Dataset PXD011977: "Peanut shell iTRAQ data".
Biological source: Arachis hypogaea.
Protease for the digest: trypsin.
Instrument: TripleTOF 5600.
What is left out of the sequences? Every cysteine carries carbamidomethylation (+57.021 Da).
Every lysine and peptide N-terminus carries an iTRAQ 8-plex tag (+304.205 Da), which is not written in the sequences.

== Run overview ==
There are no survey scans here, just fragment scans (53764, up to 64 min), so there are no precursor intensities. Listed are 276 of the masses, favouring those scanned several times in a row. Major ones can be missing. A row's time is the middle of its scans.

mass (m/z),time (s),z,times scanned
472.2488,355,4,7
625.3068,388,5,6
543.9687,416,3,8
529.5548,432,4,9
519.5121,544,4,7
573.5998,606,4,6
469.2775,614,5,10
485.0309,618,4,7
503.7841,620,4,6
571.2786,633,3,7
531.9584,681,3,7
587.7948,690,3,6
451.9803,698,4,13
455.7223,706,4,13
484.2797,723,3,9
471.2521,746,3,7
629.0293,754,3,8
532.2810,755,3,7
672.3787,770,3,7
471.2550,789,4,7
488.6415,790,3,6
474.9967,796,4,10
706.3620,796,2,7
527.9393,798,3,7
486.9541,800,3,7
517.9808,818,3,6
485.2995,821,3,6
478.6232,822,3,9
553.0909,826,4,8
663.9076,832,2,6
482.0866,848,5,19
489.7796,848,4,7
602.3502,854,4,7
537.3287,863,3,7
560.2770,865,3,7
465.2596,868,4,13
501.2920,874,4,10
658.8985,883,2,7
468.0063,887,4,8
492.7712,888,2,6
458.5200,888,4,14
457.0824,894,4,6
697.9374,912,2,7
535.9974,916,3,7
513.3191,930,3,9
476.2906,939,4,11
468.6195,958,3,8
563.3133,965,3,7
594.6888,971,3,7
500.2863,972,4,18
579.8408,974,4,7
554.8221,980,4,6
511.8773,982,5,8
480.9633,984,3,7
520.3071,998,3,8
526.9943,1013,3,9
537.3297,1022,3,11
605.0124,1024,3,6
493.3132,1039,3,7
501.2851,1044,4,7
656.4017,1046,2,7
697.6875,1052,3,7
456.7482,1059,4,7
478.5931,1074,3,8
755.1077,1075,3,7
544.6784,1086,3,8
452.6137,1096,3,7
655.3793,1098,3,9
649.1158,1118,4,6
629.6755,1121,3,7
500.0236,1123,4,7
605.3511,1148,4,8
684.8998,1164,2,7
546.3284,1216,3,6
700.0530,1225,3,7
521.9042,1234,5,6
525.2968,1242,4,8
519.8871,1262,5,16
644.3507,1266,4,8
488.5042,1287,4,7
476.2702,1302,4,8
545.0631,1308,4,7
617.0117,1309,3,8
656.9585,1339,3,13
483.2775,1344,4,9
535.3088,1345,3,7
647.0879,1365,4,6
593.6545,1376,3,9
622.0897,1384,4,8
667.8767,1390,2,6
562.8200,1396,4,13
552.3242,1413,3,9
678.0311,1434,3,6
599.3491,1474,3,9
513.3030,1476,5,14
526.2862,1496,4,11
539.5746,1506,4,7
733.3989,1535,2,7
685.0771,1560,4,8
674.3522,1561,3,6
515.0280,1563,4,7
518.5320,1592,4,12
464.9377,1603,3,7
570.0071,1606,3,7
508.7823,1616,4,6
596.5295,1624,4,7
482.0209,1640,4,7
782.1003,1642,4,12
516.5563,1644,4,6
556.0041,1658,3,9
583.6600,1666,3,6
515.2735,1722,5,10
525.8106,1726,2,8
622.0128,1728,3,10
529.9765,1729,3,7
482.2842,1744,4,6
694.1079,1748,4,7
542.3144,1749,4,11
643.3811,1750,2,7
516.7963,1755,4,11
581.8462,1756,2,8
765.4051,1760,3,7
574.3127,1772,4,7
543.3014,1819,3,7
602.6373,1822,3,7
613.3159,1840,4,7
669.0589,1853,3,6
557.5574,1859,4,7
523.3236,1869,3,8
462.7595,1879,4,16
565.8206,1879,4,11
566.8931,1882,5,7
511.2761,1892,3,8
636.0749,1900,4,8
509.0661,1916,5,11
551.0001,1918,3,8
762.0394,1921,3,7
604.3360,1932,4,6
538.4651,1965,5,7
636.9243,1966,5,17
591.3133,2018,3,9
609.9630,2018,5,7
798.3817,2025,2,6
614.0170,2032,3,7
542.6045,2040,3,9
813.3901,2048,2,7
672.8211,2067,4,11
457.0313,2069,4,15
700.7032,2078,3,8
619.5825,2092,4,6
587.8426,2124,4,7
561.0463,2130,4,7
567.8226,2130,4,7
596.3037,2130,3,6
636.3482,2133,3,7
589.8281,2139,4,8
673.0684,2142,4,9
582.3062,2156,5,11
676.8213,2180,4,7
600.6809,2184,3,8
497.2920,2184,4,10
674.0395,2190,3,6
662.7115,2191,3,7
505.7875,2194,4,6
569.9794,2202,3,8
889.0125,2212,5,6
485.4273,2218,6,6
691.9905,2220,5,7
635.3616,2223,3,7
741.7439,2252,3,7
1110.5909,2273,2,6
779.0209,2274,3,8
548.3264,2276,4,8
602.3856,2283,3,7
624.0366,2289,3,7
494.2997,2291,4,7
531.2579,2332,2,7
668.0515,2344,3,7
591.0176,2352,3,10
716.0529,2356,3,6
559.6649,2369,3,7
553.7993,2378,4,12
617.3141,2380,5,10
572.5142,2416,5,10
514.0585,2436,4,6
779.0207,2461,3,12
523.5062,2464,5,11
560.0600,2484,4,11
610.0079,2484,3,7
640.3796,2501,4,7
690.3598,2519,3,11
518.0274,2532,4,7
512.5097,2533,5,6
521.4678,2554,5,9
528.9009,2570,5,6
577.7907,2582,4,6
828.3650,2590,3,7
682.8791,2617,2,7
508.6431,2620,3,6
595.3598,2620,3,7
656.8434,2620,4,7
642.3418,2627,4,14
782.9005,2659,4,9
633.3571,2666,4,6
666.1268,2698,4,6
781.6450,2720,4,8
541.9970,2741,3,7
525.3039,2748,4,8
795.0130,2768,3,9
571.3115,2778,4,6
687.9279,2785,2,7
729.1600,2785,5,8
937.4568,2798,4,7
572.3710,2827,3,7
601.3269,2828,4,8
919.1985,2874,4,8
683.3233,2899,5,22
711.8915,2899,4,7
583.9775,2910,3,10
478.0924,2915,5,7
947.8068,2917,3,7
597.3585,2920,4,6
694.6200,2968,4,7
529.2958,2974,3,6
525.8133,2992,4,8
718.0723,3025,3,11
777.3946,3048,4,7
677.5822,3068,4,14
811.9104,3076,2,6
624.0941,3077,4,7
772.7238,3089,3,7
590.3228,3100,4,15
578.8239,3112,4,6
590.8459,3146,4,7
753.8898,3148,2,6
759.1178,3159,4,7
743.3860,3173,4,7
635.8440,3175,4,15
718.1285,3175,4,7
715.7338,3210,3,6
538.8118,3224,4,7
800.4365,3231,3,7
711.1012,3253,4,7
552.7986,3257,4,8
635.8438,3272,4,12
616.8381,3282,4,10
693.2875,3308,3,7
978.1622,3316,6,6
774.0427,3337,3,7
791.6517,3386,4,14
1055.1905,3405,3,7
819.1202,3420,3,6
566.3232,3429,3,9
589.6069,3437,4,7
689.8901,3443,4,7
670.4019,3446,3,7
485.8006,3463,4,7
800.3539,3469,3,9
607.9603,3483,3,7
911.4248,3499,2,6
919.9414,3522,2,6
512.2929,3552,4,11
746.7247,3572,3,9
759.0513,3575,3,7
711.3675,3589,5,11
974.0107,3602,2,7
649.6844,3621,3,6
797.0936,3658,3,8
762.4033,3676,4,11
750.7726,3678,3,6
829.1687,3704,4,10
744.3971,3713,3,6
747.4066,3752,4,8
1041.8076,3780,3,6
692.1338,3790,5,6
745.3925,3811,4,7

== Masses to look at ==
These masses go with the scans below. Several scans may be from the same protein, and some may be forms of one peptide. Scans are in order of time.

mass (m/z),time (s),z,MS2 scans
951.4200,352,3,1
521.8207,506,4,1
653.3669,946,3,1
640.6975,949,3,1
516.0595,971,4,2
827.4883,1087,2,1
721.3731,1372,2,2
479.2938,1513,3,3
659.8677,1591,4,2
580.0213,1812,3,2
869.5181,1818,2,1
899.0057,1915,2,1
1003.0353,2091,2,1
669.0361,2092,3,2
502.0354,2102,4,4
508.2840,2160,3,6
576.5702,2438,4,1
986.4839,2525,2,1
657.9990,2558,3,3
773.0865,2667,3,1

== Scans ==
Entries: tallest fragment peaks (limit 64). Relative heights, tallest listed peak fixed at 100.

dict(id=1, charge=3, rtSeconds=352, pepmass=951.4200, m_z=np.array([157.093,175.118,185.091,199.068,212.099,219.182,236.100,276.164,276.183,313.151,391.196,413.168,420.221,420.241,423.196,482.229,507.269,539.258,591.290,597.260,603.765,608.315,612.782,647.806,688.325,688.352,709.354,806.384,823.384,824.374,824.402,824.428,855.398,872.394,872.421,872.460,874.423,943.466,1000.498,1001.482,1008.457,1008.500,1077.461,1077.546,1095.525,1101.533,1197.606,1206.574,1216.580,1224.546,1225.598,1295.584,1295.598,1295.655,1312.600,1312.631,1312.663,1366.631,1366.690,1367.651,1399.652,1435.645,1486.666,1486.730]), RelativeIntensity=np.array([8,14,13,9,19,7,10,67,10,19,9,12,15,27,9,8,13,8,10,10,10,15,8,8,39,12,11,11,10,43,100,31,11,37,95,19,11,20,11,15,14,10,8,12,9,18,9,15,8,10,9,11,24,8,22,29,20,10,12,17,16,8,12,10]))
Fragment ions: {"175.118": "y1", "185.091": "internal PS", "276.164": "y2", "313.151": "internal PNT", "391.196": "y3", "413.168": "internal PAED", "420.241": "b1", "507.269": "b2", "608.315": "b3", "647.806": "y13-H2O²⁺", "688.325": "y6", "709.354": "b4", "806.384": "b5-H2O", "824.402": "b5", "855.398": "y8-NH3", "872.421": "y8", "943.466": "y9", "1095.525": "b8", "1101.533": "y11", "1224.546": "b9", "1295.584": "b10", "1312.600": "y13", "1366.631": "b11", "1399.652": "y14", "1435.645": "b12-H2O", "1486.666": "y15"}
Likeliest peptide: DSTTDPSSEAASSPNTGAPSPAEDTR [99%]

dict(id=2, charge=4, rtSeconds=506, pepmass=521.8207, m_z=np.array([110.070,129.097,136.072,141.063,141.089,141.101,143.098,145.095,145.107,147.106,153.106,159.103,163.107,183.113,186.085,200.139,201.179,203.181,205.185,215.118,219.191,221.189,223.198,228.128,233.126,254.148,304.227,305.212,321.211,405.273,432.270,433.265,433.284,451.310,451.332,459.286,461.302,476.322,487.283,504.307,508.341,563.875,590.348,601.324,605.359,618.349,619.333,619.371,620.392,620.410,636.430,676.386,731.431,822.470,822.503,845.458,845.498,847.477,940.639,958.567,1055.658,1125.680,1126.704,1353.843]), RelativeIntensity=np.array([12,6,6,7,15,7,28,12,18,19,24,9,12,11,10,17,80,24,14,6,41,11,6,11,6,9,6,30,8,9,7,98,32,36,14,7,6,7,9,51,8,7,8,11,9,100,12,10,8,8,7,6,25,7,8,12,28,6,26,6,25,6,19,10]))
Fragment ions: {"186.085": "internal AN", "305.212": "tag ion", "405.273": "a1", "433.265": "b1", "451.310": "y1", "476.322": "a2", "487.283": "b2-NH3", "504.307": "b2", "590.348": "a3", "601.324": "b3-NH3", "618.349": "b3", "620.392": "y6²⁺", "731.431": "b4", "940.639": "y3", "958.567": "b6", "1055.658": "y4", "1126.704": "y5", "1353.843": "y7"}
Likeliest peptide: QANINIADGKK [99%]

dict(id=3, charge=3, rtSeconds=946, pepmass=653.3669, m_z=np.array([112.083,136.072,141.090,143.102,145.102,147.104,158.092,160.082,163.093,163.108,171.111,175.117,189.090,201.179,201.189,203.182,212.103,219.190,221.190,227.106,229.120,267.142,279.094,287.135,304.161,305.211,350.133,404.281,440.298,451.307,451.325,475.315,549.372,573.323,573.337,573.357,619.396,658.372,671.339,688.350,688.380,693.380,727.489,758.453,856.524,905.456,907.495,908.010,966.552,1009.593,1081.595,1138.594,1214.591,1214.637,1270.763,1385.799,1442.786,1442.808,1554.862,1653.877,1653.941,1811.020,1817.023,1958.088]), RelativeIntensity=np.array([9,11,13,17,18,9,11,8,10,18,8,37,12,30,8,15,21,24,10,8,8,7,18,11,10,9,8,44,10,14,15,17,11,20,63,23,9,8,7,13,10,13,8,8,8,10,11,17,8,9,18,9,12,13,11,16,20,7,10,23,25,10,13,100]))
Fragment ions: {"158.092": "y1-NH3", "175.117": "y1", "287.135": "y2-NH3", "304.161": "y2", "305.211": "tag ion", "404.281": "b1", "475.315": "b2", "573.337": "y5", "671.339": "y6-NH3", "688.350": "y6", "693.380": "b10²⁺", "727.489": "b4-NH3", "1214.591": "y11", "1270.763": "b9", "1442.786": "b11", "1958.088": "prec"}
Likeliest peptide: VALRPNVSEN[Deamidated]GLVER [99%]

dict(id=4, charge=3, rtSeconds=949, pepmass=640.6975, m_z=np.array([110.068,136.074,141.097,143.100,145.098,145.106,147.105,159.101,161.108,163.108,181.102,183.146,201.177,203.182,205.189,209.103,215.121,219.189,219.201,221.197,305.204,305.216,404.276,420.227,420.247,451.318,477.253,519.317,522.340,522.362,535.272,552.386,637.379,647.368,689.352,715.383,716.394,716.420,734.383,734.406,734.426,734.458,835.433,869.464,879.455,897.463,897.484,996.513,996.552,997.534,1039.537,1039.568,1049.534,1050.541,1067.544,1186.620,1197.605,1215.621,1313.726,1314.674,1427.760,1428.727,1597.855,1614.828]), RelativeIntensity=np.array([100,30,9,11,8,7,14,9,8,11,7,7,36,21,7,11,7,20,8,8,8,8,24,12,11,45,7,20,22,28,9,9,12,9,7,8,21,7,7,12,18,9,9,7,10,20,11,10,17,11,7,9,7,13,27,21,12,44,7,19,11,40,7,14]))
Fragment ions: {"136.074": "imm(Y)", "404.276": "b1", "451.318": "y1", "519.317": "b2", "637.379": "y9²⁺", "647.368": "b3", "716.394": "b4-H2O", "734.406": "b4", "869.464": "a5", "879.455": "b5-H2O", "897.463": "b5", "996.513": "b6"}
Likeliest peptide: VN[Deamidated]QSYVIATSTK [95%]

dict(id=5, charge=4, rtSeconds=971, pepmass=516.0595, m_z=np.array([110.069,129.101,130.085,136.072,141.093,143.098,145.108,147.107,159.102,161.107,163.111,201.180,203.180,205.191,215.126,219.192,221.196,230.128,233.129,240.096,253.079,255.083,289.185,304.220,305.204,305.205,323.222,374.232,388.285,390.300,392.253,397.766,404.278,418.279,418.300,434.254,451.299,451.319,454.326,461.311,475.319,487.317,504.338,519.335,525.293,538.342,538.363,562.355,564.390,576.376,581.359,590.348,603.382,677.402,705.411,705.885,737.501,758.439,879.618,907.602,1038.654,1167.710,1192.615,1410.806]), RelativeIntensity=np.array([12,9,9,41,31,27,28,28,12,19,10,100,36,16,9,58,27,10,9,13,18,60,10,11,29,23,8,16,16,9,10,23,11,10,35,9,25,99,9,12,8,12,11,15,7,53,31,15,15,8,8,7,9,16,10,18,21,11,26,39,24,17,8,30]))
Fragment ions: {"397.766": "b2²⁺", "451.319": "y1", "538.342": "y2", "705.885": "b7²⁺", "737.501": "b1", "879.618": "a3", "907.602": "b3", "1038.654": "b4", "1167.710": "b5", "1410.806": "b7"}
Likeliest peptide: KGLMEQDLSK [99%]

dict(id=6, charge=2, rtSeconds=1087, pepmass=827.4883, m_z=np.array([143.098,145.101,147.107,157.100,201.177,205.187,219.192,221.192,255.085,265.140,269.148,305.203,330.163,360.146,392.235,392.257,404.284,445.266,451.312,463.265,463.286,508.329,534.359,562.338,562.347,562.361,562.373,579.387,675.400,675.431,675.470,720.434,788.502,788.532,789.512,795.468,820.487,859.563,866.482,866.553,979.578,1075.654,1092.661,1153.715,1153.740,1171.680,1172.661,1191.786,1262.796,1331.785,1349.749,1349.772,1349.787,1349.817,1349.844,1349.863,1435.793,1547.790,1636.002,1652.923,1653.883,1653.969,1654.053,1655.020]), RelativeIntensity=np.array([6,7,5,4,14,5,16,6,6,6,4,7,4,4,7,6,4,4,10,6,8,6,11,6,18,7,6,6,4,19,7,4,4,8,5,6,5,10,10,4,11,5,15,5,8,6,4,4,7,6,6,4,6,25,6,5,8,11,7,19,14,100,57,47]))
Fragment ions: {"445.266": "b2-H2O", "451.312": "y1", "463.286": "b2", "508.329": "y2", "534.359": "a3", "562.347": "b3", "579.387": "y3", "675.431": "b4", "788.532": "b5", "859.563": "b6", "866.482": "y6", "979.578": "y7", "1092.661": "y8"}
Likeliest peptide: SAVILASEAGK [99%]

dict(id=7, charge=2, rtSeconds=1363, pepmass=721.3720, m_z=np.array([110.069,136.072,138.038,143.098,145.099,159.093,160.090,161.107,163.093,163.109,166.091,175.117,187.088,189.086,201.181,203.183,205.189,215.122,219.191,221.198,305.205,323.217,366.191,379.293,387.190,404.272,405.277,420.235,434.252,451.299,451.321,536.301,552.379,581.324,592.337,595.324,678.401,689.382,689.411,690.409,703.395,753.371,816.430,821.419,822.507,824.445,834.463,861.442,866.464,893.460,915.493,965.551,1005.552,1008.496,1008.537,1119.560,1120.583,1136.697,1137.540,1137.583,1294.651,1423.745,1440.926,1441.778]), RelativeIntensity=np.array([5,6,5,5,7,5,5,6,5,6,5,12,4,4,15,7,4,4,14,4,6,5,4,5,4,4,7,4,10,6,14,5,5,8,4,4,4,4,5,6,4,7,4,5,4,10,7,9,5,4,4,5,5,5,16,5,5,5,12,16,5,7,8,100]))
Fragment ions: {"175.117": "y1", "434.252": "b1", "581.324": "b2", "689.382": "y7", "753.371": "b4", "861.442": "y9", "866.464": "b5", "1008.496": "y10"}
Likeliest peptide: EFGDLVSASGR [60%]; alternatively something else [40%]

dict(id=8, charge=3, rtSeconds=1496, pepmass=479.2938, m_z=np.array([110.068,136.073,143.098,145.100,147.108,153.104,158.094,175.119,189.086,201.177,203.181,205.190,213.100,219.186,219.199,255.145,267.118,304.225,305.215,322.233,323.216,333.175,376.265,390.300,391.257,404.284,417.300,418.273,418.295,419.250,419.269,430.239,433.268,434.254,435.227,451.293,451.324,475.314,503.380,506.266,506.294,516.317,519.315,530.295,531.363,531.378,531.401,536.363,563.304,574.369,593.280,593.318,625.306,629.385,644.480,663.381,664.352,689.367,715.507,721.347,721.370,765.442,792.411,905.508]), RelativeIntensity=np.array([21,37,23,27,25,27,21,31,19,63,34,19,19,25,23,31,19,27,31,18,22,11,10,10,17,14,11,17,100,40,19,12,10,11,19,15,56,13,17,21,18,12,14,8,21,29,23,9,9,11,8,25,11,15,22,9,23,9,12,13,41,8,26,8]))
Fragment ions: {"136.073": "imm(Y)", "158.094": "y1-NH3", "175.119": "y1", "255.145": "y2-NH3", "305.215": "tag ion", "390.300": "a1", "418.295": "b1", "435.227": "y3", "503.380": "a2", "506.266": "y4", "531.378": "b2", "664.352": "y6", "715.507": "b4", "721.370": "y7", "792.411": "y8"}
Likeliest peptide: LIIAGASAYPR [99%]

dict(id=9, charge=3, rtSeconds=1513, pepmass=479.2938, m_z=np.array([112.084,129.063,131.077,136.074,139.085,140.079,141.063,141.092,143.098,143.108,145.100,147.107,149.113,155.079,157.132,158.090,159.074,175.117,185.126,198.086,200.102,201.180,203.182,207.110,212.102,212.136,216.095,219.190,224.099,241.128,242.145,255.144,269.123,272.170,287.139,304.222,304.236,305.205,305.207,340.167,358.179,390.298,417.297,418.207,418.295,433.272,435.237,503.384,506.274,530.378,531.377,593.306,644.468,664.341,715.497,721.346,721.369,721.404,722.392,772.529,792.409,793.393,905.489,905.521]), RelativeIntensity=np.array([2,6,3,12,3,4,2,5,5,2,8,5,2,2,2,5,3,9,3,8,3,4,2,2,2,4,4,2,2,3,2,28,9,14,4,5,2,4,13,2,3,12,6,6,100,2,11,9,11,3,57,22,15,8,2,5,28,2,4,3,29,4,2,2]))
Same precursor as scan 8 and at about the same time. Recurring here: scan 8's b2, b4, y1, y3, y4, y6, y7 and y8.
Fragment ions: {"136.074": "imm(Y)", "158.090": "y1-NH3", "175.117": "y1", "200.102": "internal AGA", "255.144": "y2-NH3", "272.170": "y2", "390.298": "a1", "418.207": "y3-NH3", "418.295": "b1", "435.237": "y3", "503.384": "a2", "506.274": "y4", "531.377": "b2", "593.306": "y5", "644.468": "b3", "664.341": "y6", "715.497": "b4", "721.369": "y7", "772.529": "b5", "792.409": "y8", "905.489": "y9"}
Likeliest peptide: LIIAGASAYPR [99%]

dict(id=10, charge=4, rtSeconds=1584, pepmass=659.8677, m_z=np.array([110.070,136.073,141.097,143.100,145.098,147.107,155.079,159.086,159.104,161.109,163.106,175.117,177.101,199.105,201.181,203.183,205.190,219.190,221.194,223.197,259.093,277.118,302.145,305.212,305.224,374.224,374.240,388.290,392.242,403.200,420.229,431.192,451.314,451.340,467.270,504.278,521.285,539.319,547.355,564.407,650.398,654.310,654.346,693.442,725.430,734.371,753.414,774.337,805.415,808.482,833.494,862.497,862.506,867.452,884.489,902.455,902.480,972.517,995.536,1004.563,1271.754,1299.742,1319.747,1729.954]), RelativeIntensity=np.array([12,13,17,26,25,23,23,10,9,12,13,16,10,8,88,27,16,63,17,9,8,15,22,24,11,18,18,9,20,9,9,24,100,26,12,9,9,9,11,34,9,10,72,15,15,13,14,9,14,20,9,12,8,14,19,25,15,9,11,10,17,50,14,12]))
Fragment ions: {"305.212": "tag ion", "392.242": "b1", "431.192": "internal PGFE", "451.314": "y1", "539.319": "b2", "564.407": "y2", "654.346": "b3", "693.442": "y3", "753.414": "b4", "808.482": "y4", "867.452": "b5", "972.517": "b12²⁺", "1271.754": "a6", "1299.742": "b6", "1729.954": "b10"}
Likeliest peptide: SFDVNKPGFEVDEIK [99%]

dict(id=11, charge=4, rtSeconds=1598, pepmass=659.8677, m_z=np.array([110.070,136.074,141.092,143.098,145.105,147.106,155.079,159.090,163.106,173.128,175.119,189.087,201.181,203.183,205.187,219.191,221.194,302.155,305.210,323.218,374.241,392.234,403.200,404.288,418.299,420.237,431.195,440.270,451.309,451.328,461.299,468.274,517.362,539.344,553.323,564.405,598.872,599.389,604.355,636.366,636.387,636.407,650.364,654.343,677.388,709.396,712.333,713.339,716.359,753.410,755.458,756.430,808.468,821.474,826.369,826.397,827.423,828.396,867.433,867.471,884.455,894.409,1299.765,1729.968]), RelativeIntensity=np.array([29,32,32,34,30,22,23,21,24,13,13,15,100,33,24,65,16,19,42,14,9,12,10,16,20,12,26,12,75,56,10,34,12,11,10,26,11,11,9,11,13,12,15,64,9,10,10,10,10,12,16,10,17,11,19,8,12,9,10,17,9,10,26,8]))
Same precursor as scan 10 and at about the same time. Recurring here: that scan's b3, b4, b6, b10, y1, y2 and y4.
Fragment ions: {"451.309": "y1", "564.405": "y2", "654.343": "b3", "753.410": "b4", "808.468": "y4", "1299.765": "b6", "1729.968": "b10"}
Likeliest peptide: SFDVNKPGFEVDEIK [99%]

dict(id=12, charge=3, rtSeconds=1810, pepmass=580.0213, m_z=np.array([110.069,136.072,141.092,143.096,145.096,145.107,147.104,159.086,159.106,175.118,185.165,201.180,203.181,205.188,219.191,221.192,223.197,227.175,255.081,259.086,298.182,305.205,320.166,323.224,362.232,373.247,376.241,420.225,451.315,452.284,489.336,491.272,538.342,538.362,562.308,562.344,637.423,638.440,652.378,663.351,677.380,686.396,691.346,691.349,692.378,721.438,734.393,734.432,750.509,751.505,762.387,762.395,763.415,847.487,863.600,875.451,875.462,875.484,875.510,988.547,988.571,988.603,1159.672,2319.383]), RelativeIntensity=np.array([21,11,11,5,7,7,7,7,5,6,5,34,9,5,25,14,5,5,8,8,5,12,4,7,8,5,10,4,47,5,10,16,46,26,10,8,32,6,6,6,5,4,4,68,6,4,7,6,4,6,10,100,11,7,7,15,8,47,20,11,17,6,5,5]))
Fragment ions: {"227.175": "internal IL", "362.232": "b1", "451.315": "y1", "491.272": "b2", "538.342": "y2", "562.308": "b3", "637.423": "y3", "691.349": "b4", "734.393": "a5", "750.509": "y4", "762.395": "b5", "863.600": "y5", "875.484": "b6", "988.571": "b7"}
Likeliest peptide: GEAEAILLVSK [99%]

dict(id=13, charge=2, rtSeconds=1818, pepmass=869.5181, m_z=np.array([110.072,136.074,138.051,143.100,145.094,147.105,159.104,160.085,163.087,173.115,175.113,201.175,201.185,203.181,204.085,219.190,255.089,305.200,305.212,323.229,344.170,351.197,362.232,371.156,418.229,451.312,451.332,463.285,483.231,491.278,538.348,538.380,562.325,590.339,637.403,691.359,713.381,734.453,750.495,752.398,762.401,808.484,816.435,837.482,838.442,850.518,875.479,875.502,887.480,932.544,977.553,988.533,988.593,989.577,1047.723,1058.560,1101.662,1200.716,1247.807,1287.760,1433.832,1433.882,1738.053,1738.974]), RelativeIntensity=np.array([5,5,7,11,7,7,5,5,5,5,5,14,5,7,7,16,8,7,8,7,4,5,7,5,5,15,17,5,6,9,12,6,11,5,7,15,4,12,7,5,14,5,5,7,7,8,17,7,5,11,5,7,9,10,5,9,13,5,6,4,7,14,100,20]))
The same neutral mass as scan 12, at another charge and at about the same time. Shared peaks include that scan's b1, b2, b4, b5, b6, y1, y2 and y4.
Fragment ions: {"305.212": "tag ion", "362.232": "b1", "451.312": "y1", "463.285": "a2", "491.278": "b2", "538.348": "y2", "562.325": "b3", "691.359": "b4", "750.495": "y4", "762.401": "b5", "875.479": "b6", "1047.723": "y7", "1101.662": "b8", "1200.716": "b9", "1247.807": "y9", "1287.760": "b10", "1738.053": "prec"}
Likeliest peptide: GEAEAILLVSK [99%]

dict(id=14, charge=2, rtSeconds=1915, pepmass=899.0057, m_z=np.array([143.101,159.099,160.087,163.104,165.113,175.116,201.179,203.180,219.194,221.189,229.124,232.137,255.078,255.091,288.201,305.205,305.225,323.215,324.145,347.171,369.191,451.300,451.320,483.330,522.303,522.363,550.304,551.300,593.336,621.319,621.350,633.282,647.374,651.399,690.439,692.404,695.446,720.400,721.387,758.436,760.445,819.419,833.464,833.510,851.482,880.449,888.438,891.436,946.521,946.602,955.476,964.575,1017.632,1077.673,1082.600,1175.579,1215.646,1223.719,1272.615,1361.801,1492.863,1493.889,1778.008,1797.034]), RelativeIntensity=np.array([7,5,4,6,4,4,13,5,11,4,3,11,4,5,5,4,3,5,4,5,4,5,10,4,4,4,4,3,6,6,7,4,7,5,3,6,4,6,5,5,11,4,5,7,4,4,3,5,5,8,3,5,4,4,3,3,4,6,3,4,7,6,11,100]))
Fragment ions: {"451.320": "y1", "522.303": "a2", "522.363": "y2", "550.304": "b2", "593.336": "a3", "651.399": "y3", "720.400": "b4", "833.464": "y5-H2O", "851.482": "y5", "964.575": "y6", "1017.632": "b7", "1361.801": "y10"}
Likeliest peptide: MNAVLLAEEAK [90%]

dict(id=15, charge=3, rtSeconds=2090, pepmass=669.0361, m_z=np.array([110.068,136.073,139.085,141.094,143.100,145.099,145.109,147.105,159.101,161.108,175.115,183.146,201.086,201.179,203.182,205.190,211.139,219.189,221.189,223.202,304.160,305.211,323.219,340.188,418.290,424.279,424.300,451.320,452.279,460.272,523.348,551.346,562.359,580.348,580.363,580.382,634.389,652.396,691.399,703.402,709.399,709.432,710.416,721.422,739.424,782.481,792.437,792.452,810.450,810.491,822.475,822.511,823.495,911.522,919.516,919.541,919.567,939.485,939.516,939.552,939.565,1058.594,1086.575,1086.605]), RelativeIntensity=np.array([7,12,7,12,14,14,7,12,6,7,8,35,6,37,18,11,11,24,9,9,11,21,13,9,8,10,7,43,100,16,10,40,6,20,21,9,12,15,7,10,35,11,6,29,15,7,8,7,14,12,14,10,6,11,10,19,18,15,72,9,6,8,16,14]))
Fragment ions: {"201.086": "internal AE", "305.211": "tag ion", "340.188": "internal PLE", "424.279": "a1", "451.320": "y1", "452.279": "b1", "460.272": "y5²⁺", "523.348": "a2", "551.346": "b2", "562.359": "y2-H2O", "580.363": "y2", "634.389": "b3-H2O", "652.396": "b3", "691.399": "y3-H2O", "709.399": "y3", "721.422": "b4-H2O", "739.424": "b4", "792.452": "b5-H2O", "822.475": "y4", "919.541": "y5", "939.516": "b6", "1086.575": "b7"}
Likeliest peptide: FVTSAEFPLEEK [99%]

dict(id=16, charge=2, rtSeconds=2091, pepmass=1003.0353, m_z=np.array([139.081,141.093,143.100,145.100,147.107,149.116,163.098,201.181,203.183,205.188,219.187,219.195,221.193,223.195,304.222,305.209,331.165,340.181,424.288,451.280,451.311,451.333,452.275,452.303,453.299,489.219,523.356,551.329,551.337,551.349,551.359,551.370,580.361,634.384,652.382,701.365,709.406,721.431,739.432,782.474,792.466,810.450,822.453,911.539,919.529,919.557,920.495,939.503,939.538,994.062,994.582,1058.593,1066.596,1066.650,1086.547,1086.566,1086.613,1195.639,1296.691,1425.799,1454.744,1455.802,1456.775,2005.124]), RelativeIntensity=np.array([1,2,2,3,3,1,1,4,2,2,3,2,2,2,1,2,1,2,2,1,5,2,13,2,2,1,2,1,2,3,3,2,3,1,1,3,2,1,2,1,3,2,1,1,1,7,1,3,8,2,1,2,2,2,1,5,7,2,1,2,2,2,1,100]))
Same neutral mass as scan 15, in a different charge state and at about the same time. Recurring here: that scan's b3, b4, b6, b7, y1, y2, y3 and y5.
Fragment ions: {"305.209": "tag ion", "340.181": "internal PLE", "424.288": "a1", "451.311": "y1", "452.275": "b1", "523.356": "a2", "551.349": "b2", "580.361": "y2", "634.384": "b3-H2O", "652.382": "b3", "709.406": "y3", "721.431": "b4-H2O", "739.432": "b4", "792.466": "b5-H2O", "810.450": "b5", "919.529": "y5", "939.503": "b6", "994.062": "prec-H2O²⁺", "1066.596": "y6", "1086.566": "b7", "1195.639": "y7", "1296.691": "b9", "1454.744": "y10"}
Likeliest peptide: FVTSAEFPLEEK [99%]

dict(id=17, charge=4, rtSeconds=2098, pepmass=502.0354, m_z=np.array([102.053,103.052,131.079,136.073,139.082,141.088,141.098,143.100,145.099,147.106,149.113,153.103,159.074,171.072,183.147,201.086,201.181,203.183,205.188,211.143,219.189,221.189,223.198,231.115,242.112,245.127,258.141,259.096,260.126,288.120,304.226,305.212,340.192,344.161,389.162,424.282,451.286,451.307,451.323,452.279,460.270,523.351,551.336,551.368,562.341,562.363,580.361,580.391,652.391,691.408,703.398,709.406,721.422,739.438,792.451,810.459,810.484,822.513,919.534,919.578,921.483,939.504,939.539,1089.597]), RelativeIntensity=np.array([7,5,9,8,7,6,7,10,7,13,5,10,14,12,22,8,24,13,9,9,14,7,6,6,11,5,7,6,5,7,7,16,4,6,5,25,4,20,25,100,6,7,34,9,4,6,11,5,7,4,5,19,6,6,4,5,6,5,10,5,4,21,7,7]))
The same neutral mass as scan 15, in a different charge state and at about the same time. Recurring here: scan 15's b3, b4, b6, y1, y2, y3, y5 and y5²⁺.
Fragment ions: {"102.053": "imm(E)", "288.120": "internal SAE", "305.212": "tag ion", "389.162": "internal TSAE", "424.282": "a1", "451.323": "y1", "452.279": "b1", "460.270": "y5²⁺", "523.351": "a2", "562.341": "y2-H2O", "580.361": "y2", "652.391": "b3", "709.406": "y3", "721.422": "b4-H2O", "739.438": "b4", "792.451": "b5-H2O", "810.459": "b5", "919.534": "y5", "921.483": "b6-H2O", "939.504": "b6"}
Likeliest peptide: FVTSAEFPLEEK [99%]

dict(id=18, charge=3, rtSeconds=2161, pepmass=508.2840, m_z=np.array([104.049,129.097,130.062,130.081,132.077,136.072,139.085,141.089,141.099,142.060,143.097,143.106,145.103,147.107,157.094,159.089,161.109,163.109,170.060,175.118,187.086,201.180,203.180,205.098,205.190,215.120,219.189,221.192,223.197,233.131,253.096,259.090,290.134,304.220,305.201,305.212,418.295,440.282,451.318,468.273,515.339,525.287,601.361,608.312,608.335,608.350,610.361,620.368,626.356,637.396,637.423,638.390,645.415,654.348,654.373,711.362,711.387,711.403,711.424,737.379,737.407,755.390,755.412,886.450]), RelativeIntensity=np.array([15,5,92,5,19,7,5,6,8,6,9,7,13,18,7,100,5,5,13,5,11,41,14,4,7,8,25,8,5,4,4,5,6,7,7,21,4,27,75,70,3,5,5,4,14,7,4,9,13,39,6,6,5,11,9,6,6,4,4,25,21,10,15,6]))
Fragment ions: none
Likeliest peptide: unknown

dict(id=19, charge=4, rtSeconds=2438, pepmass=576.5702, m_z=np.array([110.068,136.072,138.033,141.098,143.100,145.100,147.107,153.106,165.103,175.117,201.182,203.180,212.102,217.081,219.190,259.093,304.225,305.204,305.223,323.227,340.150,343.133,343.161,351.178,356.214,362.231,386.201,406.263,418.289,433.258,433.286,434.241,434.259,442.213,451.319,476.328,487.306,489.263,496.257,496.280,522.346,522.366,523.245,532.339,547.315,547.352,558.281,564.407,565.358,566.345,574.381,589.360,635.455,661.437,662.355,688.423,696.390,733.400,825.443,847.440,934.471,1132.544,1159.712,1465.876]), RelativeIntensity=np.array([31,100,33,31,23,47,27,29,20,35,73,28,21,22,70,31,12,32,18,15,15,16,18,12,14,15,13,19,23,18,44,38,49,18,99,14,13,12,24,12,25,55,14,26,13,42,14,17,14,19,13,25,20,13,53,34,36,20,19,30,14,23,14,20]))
Fragment ions: {"406.263": "a1", "434.259": "b1", "451.319": "y1", "487.306": "y6-NH3²⁺", "522.346": "y2", "662.355": "b3", "733.400": "b4", "847.440": "b5", "934.471": "b6", "1132.544": "b8-H2O"}
Likeliest peptide: ELDANSESYIELLAK [99%]

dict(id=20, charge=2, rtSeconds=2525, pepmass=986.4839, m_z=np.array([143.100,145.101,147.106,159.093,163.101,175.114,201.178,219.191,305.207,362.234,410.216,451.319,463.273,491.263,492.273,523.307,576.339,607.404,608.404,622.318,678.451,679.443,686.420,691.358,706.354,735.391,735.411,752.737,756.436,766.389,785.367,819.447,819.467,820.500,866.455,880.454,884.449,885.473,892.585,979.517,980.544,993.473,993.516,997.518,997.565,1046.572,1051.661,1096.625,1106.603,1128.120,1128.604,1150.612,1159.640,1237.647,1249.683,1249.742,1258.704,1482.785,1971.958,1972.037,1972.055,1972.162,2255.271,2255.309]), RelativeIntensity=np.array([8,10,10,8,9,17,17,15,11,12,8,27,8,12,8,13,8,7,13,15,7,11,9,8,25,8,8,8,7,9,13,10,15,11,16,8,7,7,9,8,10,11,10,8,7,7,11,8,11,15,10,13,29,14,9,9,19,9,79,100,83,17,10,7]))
Fragment ions: {"362.234": "b1", "463.273": "a2", "491.263": "y5", "622.318": "b3", "735.391": "b4", "866.455": "b5", "979.517": "b6", "993.473": "y10"}
Likeliest peptide: GEMLMLNIGSMSTGAR [90%]

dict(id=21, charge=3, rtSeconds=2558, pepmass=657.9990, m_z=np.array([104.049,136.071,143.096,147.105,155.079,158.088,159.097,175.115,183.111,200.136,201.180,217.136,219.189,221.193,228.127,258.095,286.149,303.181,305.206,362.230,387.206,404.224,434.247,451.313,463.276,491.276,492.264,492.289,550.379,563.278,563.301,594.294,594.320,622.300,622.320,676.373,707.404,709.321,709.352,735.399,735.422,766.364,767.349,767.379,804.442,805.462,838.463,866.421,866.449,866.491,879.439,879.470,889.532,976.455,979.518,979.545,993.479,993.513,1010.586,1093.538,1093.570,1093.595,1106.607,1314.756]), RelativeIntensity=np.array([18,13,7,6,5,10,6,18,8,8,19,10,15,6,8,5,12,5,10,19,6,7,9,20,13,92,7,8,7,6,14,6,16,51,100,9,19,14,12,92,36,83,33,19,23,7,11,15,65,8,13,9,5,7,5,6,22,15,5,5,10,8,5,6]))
Same neutral mass as scan 20, in a different charge state. The peaks in common include scan 20's b1, b3, b4, b5, b6 and y10.
Fragment ions: {"286.149": "y3-NH3", "303.181": "y3", "362.230": "b1", "387.206": "y4-NH3", "404.224": "y4", "463.276": "a2", "491.276": "b2", "594.320": "a3", "622.300": "y6", "622.320": "b3", "707.404": "a4", "709.321": "y7", "735.399": "b4", "766.364": "y8", "866.449": "b5", "879.439": "y9", "976.455": "y10-NH3", "979.518": "b6", "993.479": "y10", "1093.570": "b7"}
Likeliest peptide: GEMLMLNIGSMSTGAR [99%]

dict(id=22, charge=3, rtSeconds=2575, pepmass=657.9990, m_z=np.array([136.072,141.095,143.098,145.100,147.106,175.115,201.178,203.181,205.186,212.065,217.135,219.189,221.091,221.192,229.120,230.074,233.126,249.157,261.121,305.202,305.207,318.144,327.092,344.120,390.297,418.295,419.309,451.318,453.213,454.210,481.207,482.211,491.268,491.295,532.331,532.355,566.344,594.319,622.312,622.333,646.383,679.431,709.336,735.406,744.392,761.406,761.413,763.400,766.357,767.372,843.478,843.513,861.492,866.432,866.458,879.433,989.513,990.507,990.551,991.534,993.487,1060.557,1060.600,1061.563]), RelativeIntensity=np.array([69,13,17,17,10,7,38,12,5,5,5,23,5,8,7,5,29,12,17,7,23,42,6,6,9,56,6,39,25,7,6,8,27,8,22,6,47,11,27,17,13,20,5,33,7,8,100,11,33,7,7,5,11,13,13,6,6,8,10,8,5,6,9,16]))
The same precursor as scan 21 and at about the same time. The peaks in common include scan 21's b2, b3, b4, b5, y7, y8, y9 and y10.
Fragment ions: {"491.268": "b2", "594.319": "a3", "622.312": "b3", "709.336": "y7", "735.406": "b4", "766.357": "y8", "866.432": "b5", "879.433": "y9", "993.487": "y10"}
Likeliest peptide: GEMLMLNIGSMSTGAR [90%]

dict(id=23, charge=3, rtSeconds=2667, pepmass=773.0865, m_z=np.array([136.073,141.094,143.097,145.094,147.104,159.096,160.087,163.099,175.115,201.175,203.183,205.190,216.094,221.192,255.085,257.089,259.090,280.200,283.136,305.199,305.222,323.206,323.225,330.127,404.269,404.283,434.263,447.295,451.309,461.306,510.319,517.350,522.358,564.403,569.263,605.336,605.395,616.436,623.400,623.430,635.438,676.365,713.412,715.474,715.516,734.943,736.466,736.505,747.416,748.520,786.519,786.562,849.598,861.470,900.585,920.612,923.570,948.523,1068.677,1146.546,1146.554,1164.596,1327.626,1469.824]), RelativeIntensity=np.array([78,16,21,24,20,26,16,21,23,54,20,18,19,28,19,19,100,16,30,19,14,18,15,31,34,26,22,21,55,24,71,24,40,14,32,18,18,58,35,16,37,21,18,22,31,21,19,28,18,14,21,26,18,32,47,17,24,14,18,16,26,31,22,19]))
Fragment ions: {"136.073": "imm(Y)", "434.263": "b1", "522.358": "y2", "635.438": "y3", "747.416": "b4", "748.520": "y4", "861.470": "b5", "1146.554": "b8-H2O", "1327.626": "b9"}
Likeliest peptide: ELEANSESYIELLAK [99%]

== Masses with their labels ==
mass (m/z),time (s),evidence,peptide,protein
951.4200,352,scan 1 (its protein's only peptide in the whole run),DSTTDPSSEAASSPNTGAPSPAEDTR,LisH domain-containing protein (A0A445DA44) (rests on one peptide)
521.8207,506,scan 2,QANINIADGKK,Band 7 domain-containing protein (A0A444X4I1)
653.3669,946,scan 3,VALRPNVSEN[Deamidated]GLVER,Glycosyltransferase (A0A444YKZ4)
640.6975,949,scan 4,VN[Deamidated]QSYVIATSTK,60S ribosomal protein L6 (A0A445CSH3)
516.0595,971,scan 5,KGLMEQDLSK,protein-synthesizing GTPase (A0A445D960)
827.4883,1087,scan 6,SAVILASEAGK,Band 7 domain-containing protein (A0A444X4I1)
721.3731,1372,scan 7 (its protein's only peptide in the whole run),EFGDLVSASGR (uncertain),"Galacturonokinase (A0A445A032), if the peptide is right (rests on one peptide)"
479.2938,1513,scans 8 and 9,LIIAGASAYPR,Serine hydroxymethyltransferase (A0A444ZP19)
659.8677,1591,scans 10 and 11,SFDVNKPGFEVDEIK,protein-synthesizing GTPase (A0A445D960)
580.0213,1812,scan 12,GEAEAILLVSK,Band 7 domain-containing protein (A0A444X4I1)
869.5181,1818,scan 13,GEAEAILLVSK,Band 7 domain-containing protein (A0A444X4I1)
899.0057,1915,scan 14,MNAVLLAEEAK,Glycosyltransferase (A0A444YKZ4)
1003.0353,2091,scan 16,FVTSAEFPLEEK,a variant or close relative of Serine hydroxymethyltransferase (A0A444ZP19)
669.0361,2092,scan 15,FVTSAEFPLEEK,a variant or close relative of Serine hydroxymethyltransferase (A0A444ZP19)
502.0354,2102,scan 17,FVTSAEFPLEEK,a variant or close relative of Serine hydroxymethyltransferase (A0A444ZP19)
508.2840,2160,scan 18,no label,-
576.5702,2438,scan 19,ELDANSESYIELLAK,a variant or close relative of ATP-dependent Clp protease proteolytic subunit (A0A444XVG1)
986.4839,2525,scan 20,GEMLMLNIGSMSTGAR,a variant or close relative of protein-synthesizing GTPase (A0A445D960)
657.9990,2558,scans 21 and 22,GEMLMLNIGSMSTGAR,a variant or close relative of protein-synthesizing GTPase (A0A445D960)
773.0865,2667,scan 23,ELEANSESYIELLAK,ATP-dependent Clp protease proteolytic subunit (A0A444XVG1)

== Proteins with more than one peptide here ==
- Scans 2, 6, 12 and 13: 3 peptides of Band 7 domain-containing protein (Ahy_B10g103993, A0A444X4I1). These scans cover residues 242-263 and 272-282 of its 395 residues.
- Scans 3 and 14: 2 peptides of Glycosyltransferase (Ahy_B06g081433, A0A444YKZ4). These scans cover residues 406-431 of its 495 residues.
- Scans 5, 10, 11, 20, 21 and 22: 3 peptides of protein-synthesizing GTPase (Ahy_A05g025646, A0A445D960) or of its close relatives.
- Scans 8, 9, 15, 16 and 17: 2 peptides of Serine hydroxymethyltransferase (Ahy_B04g072808, A0A444ZP19) or of its close relatives.
- Scans 19 and 23: 2 peptides of ATP-dependent Clp protease proteolytic subunit (Ahy_B09g100010, A0A444XVG1) or of its close relatives.